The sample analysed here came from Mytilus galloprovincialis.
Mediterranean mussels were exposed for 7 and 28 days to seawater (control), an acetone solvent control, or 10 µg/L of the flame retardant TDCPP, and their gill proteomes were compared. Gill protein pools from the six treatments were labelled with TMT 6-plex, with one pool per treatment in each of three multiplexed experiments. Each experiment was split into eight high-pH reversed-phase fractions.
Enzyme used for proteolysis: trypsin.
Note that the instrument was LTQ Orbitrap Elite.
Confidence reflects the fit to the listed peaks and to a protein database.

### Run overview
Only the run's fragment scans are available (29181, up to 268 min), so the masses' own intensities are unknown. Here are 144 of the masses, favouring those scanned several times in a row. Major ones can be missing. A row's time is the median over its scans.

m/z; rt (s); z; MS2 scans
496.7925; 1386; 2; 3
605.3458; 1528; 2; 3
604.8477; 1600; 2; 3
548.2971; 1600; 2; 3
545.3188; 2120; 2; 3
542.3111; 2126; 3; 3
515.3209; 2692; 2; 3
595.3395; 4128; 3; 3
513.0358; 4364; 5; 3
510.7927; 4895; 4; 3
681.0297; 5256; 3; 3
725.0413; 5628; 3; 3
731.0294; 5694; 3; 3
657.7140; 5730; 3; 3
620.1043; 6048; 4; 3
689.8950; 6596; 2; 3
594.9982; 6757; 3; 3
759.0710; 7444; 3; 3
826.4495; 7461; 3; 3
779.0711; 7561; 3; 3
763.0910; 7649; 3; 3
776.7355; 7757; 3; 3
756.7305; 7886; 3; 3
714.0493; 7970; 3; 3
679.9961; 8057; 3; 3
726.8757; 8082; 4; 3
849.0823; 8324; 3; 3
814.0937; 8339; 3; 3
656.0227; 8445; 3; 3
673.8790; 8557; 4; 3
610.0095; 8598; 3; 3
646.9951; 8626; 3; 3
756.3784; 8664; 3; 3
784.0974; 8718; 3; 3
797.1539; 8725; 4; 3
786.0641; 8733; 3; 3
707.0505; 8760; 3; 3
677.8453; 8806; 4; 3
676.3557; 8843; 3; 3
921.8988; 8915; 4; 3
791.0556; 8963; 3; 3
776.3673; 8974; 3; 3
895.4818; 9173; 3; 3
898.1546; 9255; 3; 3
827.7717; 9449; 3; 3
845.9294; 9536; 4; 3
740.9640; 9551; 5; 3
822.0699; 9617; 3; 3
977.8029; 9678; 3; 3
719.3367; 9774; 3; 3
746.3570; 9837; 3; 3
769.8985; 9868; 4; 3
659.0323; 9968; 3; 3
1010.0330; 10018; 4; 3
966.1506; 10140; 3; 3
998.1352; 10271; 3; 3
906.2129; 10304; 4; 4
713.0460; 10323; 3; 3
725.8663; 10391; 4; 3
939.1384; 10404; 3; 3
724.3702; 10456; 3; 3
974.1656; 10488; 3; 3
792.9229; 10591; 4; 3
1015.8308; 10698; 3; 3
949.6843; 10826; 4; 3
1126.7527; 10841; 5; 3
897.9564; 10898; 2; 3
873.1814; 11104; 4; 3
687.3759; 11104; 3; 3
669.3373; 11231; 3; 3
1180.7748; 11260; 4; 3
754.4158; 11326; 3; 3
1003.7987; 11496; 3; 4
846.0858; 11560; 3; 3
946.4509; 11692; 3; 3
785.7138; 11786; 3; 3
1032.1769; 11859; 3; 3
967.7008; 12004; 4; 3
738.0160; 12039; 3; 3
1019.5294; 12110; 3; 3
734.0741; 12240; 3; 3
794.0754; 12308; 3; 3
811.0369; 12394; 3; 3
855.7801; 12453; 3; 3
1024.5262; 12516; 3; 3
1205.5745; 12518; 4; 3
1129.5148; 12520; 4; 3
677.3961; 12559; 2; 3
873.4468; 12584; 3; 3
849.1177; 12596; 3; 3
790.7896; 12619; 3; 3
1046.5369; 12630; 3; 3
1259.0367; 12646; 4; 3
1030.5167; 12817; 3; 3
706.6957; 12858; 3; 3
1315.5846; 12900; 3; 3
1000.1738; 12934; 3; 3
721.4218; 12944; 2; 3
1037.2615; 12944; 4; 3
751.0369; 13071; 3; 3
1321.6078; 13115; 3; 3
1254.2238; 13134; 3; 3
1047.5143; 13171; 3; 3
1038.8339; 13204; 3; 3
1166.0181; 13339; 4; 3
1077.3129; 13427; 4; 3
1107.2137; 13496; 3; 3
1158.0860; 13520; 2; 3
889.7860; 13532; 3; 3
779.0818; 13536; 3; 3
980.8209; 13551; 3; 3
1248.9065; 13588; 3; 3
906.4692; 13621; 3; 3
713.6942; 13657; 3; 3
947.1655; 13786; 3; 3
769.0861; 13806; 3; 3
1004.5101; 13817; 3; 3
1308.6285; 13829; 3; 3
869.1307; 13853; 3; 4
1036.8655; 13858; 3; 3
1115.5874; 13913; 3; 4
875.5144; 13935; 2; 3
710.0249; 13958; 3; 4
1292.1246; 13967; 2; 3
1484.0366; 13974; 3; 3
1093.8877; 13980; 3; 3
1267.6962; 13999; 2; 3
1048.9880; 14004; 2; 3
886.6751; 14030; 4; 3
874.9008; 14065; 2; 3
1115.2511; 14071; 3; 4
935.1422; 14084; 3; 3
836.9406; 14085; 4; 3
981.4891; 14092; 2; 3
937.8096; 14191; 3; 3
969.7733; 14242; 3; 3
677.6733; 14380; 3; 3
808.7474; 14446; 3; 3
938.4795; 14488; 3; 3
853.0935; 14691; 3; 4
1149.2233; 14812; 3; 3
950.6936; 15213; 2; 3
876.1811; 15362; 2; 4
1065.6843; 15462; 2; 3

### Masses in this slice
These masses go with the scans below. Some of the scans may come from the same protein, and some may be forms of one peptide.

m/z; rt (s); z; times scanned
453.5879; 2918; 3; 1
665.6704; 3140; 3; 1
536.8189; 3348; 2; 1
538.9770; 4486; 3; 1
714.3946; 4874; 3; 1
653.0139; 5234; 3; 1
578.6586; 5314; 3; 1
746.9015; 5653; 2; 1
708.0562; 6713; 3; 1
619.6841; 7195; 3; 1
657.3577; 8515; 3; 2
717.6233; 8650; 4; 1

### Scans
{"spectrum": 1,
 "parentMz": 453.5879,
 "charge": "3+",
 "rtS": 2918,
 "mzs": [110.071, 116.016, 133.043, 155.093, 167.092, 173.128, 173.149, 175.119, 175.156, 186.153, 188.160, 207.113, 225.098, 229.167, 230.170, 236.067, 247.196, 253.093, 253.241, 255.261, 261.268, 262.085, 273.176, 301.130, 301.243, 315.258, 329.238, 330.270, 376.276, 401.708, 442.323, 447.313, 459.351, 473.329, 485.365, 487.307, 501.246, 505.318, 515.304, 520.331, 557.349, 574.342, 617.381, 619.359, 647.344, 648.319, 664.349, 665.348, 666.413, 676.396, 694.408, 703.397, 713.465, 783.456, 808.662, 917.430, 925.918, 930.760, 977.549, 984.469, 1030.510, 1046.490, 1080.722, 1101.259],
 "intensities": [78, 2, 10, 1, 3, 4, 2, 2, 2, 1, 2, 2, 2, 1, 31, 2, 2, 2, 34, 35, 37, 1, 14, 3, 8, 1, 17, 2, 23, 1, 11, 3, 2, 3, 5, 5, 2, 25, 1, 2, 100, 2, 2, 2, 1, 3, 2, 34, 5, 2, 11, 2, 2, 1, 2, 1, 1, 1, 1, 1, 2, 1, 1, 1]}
Fragment assignments: 376.276 y1 +K[TMT6plex] | 505.318 y2 +E | 665.348 y3 +C[Carbamidomethyl] | 401.708 y4(2+) +H | 917.430 y5 +D | 1030.510 y6 +I | 329.238 b1 +[TMT6plex]-V | 442.323 b2 +I | 557.349 b3 +D | 694.408 b4 +H | 487.307 y2-18 | 647.344 y3-18 | 648.319 y3-17 | 676.396 b4-18 | 301.243 a1 | 666.413 a4 | 225.098 DH-28 internal | 253.093 DH internal | 110.071 Imm-H | 133.043 Imm-C(cam) | 230.170 tag ion
Best hit: [TMT6plex]-VIDHC[Carbamidomethyl]EK[TMT6plex]
Estimated probability: 0.99
Source protein: Trichohyalin-plectin-homology domain-containing protein (MGAL_10B032297, A0A8B6CA14)

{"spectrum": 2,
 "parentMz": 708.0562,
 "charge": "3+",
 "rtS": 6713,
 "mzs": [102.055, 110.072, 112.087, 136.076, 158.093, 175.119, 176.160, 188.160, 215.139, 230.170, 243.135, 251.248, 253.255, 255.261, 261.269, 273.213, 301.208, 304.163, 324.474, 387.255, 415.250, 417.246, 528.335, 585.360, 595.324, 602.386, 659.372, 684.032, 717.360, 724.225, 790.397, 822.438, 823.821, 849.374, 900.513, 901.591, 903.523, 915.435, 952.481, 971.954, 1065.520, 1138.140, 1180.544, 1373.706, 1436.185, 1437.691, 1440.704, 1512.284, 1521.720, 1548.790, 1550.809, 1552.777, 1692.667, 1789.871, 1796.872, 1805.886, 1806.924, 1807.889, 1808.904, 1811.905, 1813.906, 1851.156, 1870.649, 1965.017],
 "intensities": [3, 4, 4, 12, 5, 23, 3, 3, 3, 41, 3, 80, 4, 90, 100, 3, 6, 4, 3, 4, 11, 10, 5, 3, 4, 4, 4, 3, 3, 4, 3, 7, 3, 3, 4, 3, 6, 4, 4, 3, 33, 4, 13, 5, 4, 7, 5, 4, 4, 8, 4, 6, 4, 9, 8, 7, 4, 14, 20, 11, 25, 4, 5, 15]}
Fragment assignments: 175.119 y1 +R | 304.163 y2 +E | 417.246 y3 +L | 659.372 y5 +LE | 822.438 y6 +Y | 1065.520 y8 +NE | 1180.544 y9 +D | 301.208 b1 +[TMT6plex]-A | 415.250 b2 +N | 528.335 b3 +I | 585.360 b4 +G | 158.093 y1-17 | 273.213 a1 | 387.255 a2 | 102.055 Imm-E | 112.087 Imm-R-17 | 136.076 Imm-Y | 230.170 tag ion
Best hit: [TMT6plex]-ANIGK[TMT6plex]DNEYLELER
Estimated probability: 0.99
Source protein: Trichohyalin-plectin-homology domain-containing protein (MGAL_10B032297, A0A8B6CA14)

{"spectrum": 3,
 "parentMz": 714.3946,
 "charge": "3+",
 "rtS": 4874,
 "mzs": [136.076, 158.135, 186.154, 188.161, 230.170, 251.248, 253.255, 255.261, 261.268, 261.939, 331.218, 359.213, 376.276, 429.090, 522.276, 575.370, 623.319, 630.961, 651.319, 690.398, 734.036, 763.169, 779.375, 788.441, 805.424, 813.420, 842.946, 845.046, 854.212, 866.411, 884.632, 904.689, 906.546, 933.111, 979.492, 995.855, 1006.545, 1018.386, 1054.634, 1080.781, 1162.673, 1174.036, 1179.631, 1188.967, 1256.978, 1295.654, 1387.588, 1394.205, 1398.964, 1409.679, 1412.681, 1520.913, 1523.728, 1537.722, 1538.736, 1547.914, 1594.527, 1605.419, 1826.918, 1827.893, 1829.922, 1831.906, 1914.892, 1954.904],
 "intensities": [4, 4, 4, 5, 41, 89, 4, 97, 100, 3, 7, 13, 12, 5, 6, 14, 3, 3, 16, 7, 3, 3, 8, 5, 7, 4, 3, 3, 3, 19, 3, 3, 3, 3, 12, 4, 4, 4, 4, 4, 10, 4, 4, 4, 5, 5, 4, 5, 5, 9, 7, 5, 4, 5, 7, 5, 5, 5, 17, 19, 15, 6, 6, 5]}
Fragment assignments: 376.276 y1 +K[TMT6plex] | 575.370 y3 +QA | 690.398 y4 +D | 805.424 y5 +D | 1162.673 y6 +K[TMT6plex] | 359.213 b1 +[TMT6plex]-E | 522.276 b2 +Y | 651.319 b3 +E | 779.375 b4 +Q | 866.411 b5 +S | 979.492 b6 +I | 331.218 a1 | 623.319 a3 | 136.076 Imm-Y | 230.170 tag ion
Best hit: [TMT6plex]-EYEQSIK[TMT6plex]DDQAK[TMT6plex]
Estimated probability: 0.99
Source protein: Trichohyalin-plectin-homology domain-containing protein (MGAL_10B032297, A0A8B6CA14)

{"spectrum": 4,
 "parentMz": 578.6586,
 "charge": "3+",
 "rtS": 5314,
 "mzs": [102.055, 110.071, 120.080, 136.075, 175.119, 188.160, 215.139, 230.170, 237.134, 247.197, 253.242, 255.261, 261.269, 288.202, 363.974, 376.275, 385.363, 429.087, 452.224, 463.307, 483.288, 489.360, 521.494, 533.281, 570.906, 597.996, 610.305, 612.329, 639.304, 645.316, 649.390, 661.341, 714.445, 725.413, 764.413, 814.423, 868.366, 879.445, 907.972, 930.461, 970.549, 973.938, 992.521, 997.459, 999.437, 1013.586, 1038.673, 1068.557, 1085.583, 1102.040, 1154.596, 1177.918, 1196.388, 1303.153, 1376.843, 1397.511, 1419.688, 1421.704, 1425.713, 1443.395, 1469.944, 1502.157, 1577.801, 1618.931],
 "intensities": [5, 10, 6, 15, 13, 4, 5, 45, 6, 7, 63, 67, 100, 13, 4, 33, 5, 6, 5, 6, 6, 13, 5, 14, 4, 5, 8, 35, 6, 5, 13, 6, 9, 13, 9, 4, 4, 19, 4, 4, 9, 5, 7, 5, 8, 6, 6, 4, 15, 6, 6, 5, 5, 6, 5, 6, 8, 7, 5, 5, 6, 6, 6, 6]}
Fragment assignments: 376.275 y1 +K[TMT6plex] | 489.360 y2 +I | 649.390 y3 +C[Carbamidomethyl] | 764.413 y4 +D | 879.445 y5 +D | 992.521 y6 +L | 970.549 b6 | 1085.583 b7 +D | 483.288 b2-17 | 612.329 b3-17 | 725.413 b4-17 | 1068.557 b7-17 | 102.055 Imm-E | 230.170 tag ion
Best hit: [TMT6plex]-NREILDDC[Carbamidomethyl]IK[TMT6plex]
Estimated probability: 0.98
Source protein: Programmed cell death 6-interacting protein (MGAL_10B068196, A0A8B6D9E3)

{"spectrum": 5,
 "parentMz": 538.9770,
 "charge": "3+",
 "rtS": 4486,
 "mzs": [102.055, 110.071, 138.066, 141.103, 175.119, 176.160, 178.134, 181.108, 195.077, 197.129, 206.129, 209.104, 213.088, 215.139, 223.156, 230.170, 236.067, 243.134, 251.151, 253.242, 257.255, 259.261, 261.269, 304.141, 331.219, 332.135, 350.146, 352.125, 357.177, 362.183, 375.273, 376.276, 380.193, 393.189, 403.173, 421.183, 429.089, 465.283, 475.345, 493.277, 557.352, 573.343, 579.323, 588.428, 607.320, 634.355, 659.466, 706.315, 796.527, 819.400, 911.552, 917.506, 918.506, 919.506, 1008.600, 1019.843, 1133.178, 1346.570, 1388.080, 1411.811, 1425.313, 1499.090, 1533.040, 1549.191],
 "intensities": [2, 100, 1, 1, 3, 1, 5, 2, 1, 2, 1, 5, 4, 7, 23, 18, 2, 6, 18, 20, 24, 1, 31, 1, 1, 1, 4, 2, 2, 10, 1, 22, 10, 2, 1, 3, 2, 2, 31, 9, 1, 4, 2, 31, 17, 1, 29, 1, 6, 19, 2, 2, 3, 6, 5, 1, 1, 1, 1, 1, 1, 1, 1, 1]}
Fragment assignments: 376.276 y1 +K[TMT6plex] | 475.345 y2 +V | 588.428 y3 +I | 659.466 y4 +A | 796.527 y5 +H | 911.552 y6 +D | 1008.600 y7 +P | 251.151 b2 +HL | 380.193 b3 +E | 493.277 b4 +I | 607.320 b5 +N | 819.400 b7 +PD | 362.183 b3-18 | 223.156 a2 | 465.283 a4 | 579.323 a5 | 181.108 HA-28 internal | 209.104 HA internal | 213.088 PD internal | 215.139 LE-28 internal | 243.134 LE internal | 350.146 PDH internal | 357.177 EIN internal | 421.183 PDHA internal | 102.055 Imm-E | 110.071 Imm-H | 230.170 tag ion
Best hit: HLEINPDHAIVK[TMT6plex]
Estimated probability: 0.99
Source protein: Heat shock protein 90 (hsp90-2, C0Z203)

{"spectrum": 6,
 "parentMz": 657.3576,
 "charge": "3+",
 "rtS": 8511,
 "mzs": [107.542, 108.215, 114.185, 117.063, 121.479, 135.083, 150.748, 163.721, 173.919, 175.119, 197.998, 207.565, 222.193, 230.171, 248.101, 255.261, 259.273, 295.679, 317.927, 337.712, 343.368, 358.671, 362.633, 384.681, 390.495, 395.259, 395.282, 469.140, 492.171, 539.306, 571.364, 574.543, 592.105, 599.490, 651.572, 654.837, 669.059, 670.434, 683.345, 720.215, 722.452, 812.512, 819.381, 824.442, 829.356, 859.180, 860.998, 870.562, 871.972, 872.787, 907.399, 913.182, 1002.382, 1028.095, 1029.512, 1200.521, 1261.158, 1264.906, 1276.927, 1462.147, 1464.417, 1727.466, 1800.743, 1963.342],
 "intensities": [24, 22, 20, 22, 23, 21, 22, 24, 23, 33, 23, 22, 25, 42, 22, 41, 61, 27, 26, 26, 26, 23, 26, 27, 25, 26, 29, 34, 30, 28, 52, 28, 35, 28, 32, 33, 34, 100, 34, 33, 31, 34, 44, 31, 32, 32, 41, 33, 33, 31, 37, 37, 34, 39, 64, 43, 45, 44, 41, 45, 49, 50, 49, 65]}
Fragment assignments: 175.119 y1 +R | 819.381 y6 | 1029.512 y8 +PI | 571.364 b3 +[TMT6plex]-EVL | 670.434 b4 +V | 812.512 b6 +AA | 230.171 tag ion
Best hit: [TMT6plex]-EVLVAAEPIQC[Carbamidomethyl]QLDR
Estimated probability: 0.90
Source protein: UBX domain-containing protein 6 (MGAL_10B034910, A0A8B6DL26)

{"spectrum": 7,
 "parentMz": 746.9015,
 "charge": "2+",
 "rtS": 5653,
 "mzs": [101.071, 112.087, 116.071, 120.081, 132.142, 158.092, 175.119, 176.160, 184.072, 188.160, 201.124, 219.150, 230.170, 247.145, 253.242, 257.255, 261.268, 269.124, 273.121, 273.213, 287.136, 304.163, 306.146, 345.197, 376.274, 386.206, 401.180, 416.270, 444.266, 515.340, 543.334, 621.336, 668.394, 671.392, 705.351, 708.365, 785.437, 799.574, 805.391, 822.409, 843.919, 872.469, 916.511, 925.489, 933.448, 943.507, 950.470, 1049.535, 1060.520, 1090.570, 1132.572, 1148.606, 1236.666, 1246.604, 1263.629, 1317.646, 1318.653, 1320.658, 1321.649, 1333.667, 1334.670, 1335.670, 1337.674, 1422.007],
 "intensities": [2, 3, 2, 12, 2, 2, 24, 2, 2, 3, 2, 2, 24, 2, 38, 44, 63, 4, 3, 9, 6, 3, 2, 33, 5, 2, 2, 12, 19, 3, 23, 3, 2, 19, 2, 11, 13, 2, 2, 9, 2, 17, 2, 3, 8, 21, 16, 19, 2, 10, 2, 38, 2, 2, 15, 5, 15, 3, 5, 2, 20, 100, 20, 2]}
Fragment assignments: 175.119 y1 +R | 304.163 y2 +E | 621.336 y5 +AFV | 708.365 y6 +S | 822.409 y7 +N | 950.470 y8 +Q | 1049.535 y9 +V | 1148.606 y10 +V | 345.197 b1 +[TMT6plex]-D | 444.266 b2 +V | 543.334 b3 +V | 671.392 b4 +Q | 785.437 b5 +N | 872.469 b6 +S | 943.507 b7 +A | 1090.570 b8 +F | 158.092 y1-17 | 287.136 y2-17 | 386.206 y3-17 | 805.391 y7-17 | 933.448 y8-17 | 925.489 b7-18 | 416.270 a2 | 515.340 a3 | 219.150 FV-28 internal | 247.145 FV internal | 273.121 NSA internal | 306.146 SAF internal | 401.180 QNSA internal | 101.071 Imm-Q | 112.087 Imm-R-17 | 120.081 Imm-F | 230.170 tag ion
Best hit: [TMT6plex]-DVVQNSAFVER
Estimated probability: 0.99
Source protein: Heat shock protein 90 (hsp90-2, C0Z203)

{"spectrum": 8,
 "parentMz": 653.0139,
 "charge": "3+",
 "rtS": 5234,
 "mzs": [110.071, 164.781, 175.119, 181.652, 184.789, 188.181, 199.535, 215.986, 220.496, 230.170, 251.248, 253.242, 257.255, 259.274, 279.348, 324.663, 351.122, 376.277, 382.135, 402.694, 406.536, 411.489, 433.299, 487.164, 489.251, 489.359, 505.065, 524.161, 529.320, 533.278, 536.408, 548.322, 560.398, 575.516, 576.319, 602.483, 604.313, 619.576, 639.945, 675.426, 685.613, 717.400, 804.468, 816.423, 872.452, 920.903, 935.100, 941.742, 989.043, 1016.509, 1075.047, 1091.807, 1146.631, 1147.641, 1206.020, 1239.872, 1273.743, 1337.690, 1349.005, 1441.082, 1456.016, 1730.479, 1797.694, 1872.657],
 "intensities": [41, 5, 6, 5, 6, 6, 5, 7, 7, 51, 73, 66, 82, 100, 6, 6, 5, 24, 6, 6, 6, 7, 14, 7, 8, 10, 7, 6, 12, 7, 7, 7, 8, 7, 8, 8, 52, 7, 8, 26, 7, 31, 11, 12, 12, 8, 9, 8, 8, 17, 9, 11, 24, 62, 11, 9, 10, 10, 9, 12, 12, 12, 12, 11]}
Fragment assignments: 376.277 y1 +K[TMT6plex] | 489.359 y2 +L | 560.398 y3 +A | 675.426 y4 +D | 804.468 y5 +E | 533.278 b3 +[TMT6plex]-DST | 604.313 b4 +A | 717.400 b5 +L | 1016.509 b8 +PSD | 576.319 a4 | 382.135 DHE internal | 110.071 Imm-H | 230.170 tag ion
Best hit: [TMT6plex]-DSTALPSDHEDALK[TMT6plex]
Estimated probability: 0.99
Source protein: PERQ amino acid-rich with GYF domain-containing protein (MGAL_10B014791, A0A8B6E2A2)

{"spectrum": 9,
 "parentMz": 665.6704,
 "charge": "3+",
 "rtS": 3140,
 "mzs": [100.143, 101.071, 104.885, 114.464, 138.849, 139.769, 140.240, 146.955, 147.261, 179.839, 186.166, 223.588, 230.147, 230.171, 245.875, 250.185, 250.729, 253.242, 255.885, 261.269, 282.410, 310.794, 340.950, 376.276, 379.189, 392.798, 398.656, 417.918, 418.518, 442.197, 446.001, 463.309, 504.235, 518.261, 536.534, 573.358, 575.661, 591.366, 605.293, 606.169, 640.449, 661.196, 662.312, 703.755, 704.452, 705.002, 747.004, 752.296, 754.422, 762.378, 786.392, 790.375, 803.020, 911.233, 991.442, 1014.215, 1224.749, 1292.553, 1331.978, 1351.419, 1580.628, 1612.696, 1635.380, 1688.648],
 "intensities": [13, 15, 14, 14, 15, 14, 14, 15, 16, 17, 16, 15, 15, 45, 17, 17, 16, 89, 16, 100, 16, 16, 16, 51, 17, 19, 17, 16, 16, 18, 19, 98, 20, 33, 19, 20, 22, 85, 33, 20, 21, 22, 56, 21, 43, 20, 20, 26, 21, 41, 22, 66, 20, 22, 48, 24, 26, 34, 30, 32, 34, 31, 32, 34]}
Fragment assignments: 376.276 y1 +K[TMT6plex] | 463.309 y2 +S | 591.366 y3 +Q | 704.452 y4 +L | 518.261 b2 +[TMT6plex]-C[Carbamidomethyl]Q | 605.293 b3 +S | 662.312 b4 +G | 790.375 b5 +Q | 991.442 b7 +SN | 573.358 y3-18 | 762.378 a5 | 101.071 Imm-Q | 230.171 tag ion
Best hit: [TMT6plex]-C[Carbamidomethyl]QSGQSNNGELQSK[TMT6plex]
Estimated probability: 0.99
Source protein: Putative C1q domain containing protein MgC1q11 (MgC1q11, F0V448)

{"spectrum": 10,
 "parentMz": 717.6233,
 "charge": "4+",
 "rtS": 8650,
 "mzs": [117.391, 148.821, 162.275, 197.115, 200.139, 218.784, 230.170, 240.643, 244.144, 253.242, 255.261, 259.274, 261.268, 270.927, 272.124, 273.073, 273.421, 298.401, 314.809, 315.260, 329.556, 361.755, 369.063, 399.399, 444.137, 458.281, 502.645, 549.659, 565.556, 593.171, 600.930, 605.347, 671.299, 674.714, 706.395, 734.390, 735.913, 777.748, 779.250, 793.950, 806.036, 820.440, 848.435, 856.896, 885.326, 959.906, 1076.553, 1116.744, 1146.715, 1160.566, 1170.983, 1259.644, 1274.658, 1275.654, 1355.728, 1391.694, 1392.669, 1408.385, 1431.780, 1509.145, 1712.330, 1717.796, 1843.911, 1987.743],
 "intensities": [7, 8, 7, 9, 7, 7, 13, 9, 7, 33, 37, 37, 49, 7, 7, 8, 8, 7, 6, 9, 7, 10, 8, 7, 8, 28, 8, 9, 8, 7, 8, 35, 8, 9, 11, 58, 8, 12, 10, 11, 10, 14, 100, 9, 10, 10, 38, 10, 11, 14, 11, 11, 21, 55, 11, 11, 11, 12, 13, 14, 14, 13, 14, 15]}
Fragment assignments: 1431.780 y8 | 458.281 b2 +[TMT6plex]-ID | 605.347 b3 +F | 734.390 b4 +E | 848.435 b5 +N | 1076.553 b7 +ID | 1259.644 b9-17 | 315.260 a1 | 706.395 a4 | 820.440 a5 | 230.170 tag ion
Best hit: [TMT6plex]-IDFENIDISC[Carbamidomethyl]PNNEEDK[TMT6plex]K[TMT6plex]
Estimated probability: 0.90
Source protein: SH3 domain-binding glutamic acid-rich protein (MGAL_10B067948, A0A8B6EAT8)

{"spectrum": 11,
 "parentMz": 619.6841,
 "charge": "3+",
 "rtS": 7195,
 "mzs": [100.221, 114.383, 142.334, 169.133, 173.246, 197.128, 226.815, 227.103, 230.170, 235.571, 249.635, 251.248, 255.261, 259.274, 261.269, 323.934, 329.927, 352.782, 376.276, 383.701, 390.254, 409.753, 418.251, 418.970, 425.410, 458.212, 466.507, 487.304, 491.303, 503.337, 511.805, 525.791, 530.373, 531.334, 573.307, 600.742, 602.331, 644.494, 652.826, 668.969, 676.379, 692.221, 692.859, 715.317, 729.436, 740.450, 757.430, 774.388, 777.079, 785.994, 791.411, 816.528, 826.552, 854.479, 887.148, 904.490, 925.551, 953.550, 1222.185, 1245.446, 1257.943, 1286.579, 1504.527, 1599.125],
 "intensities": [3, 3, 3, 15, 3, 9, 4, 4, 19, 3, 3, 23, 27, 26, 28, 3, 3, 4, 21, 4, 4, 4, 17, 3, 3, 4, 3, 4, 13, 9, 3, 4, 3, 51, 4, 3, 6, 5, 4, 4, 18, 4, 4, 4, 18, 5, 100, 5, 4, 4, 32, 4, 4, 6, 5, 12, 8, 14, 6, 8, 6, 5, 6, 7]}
Fragment assignments: 376.276 y1 +K[TMT6plex] | 491.303 y2 +D | 676.379 y4 +GQ | 791.411 y5 +D | 904.490 y6 +I | 418.251 b2 +[TMT6plex]-ST | 531.334 b3 +L | 757.430 b5 +PE | 854.479 b6 +P | 953.550 b7 +V | 602.331 y3-17 | 774.388 y5-17 | 390.254 a2 | 503.337 a3 | 729.436 a5 | 925.551 a7 | 169.133 PV-28 internal | 197.128 PV internal | 227.103 PE internal | 230.170 tag ion
Best hit: [TMT6plex]-STLPEPVIDGQDK[TMT6plex]
Estimated probability: 0.99
Source protein: Large ribosomal subunit protein bL12m (MGAL_10B083196, A0A8B6DAJ6)

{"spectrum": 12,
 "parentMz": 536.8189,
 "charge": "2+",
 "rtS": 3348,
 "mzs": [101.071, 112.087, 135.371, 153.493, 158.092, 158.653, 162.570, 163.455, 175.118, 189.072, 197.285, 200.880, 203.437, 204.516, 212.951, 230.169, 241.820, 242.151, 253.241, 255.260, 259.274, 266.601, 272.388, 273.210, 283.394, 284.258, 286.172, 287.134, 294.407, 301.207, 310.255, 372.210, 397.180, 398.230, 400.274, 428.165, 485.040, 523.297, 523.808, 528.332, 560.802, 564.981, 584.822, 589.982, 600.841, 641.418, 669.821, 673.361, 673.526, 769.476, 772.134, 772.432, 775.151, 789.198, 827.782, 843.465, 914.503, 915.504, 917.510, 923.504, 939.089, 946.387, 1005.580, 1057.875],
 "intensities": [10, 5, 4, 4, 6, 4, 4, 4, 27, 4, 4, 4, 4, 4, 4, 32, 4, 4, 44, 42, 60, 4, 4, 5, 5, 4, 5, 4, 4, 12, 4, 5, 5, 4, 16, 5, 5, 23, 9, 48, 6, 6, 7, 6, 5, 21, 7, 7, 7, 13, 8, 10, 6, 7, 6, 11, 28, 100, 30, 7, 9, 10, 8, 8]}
Fragment assignments: 175.118 y1 +R | 673.361 y5 | 772.432 y6 +V | 301.207 b1 +[TMT6plex]-A | 400.274 b2 +V | 528.332 b3 +Q | 641.418 b4 +L | 769.476 b5 +Q | 158.092 y1-17 | 287.134 y2-17 | 273.210 a1 | 101.071 Imm-Q | 112.087 Imm-R-17 | 230.169 tag ion
Best hit: [TMT6plex]-AVQLQER
Estimated probability: 0.85
Other contenders: none of these - 0.15
Source protein: Cilia- and flagella-associated protein 53 (MGAL_10B045798, A0A8B6BL13)

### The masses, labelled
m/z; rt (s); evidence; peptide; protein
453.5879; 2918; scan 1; [TMT6plex]-VIDHC[Carbamidomethyl]EK[TMT6plex]; Trichohyalin-plectin-homology domain-containing protein (A0A8B6CA14)
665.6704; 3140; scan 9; [TMT6plex]-C[Carbamidomethyl]QSGQSNNGELQSK[TMT6plex]; MgC1q11
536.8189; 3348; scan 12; [TMT6plex]-AVQLQER; Cilia- and flagella-associated protein 53 (A0A8B6BL13)
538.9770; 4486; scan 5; HLEINPDHAIVK[TMT6plex]; hsp90-2
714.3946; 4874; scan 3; [TMT6plex]-EYEQSIK[TMT6plex]DDQAK[TMT6plex]; Trichohyalin-plectin-homology domain-containing protein (A0A8B6CA14)
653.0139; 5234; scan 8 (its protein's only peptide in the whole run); [TMT6plex]-DSTALPSDHEDALK[TMT6plex]; PERQ amino acid-rich with GYF domain-containing protein (A0A8B6E2A2) (rests on one peptide)
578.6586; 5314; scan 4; [TMT6plex]-NREILDDC[Carbamidomethyl]IK[TMT6plex]; Programmed cell death 6-interacting protein (A0A8B6D9E3)
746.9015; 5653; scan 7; [TMT6plex]-DVVQNSAFVER; hsp90-2
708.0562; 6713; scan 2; [TMT6plex]-ANIGK[TMT6plex]DNEYLELER; Trichohyalin-plectin-homology domain-containing protein (A0A8B6CA14)
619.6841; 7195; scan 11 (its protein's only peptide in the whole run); [TMT6plex]-STLPEPVIDGQDK[TMT6plex]; Large ribosomal subunit protein bL12m (A0A8B6DAJ6) (rests on one peptide)
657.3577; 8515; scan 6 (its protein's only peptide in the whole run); [TMT6plex]-EVLVAAEPIQC[Carbamidomethyl]QLDR; UBX domain-containing protein 6 (A0A8B6DL26) (rests on one peptide)
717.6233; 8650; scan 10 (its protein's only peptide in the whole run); [TMT6plex]-IDFENIDISC[Carbamidomethyl]PNNEEDK[TMT6plex]K[TMT6plex]; SH3 domain-binding glutamic acid-rich protein (A0A8B6EAT8) (rests on one peptide)

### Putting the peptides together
- Scans 1, 2 and 3: 3 peptides of Trichohyalin-plectin-homology domain-containing protein (MGAL_10B032297, A0A8B6CA14). These scans cover residues 172-185, 187-198 and 473-479 of its 552 residues.
- Scans 5 and 7: 2 peptides of Heat shock protein 90 (hsp90-2, C0Z203). These scans cover residues 492-502 and 625-636 of its 722 residues.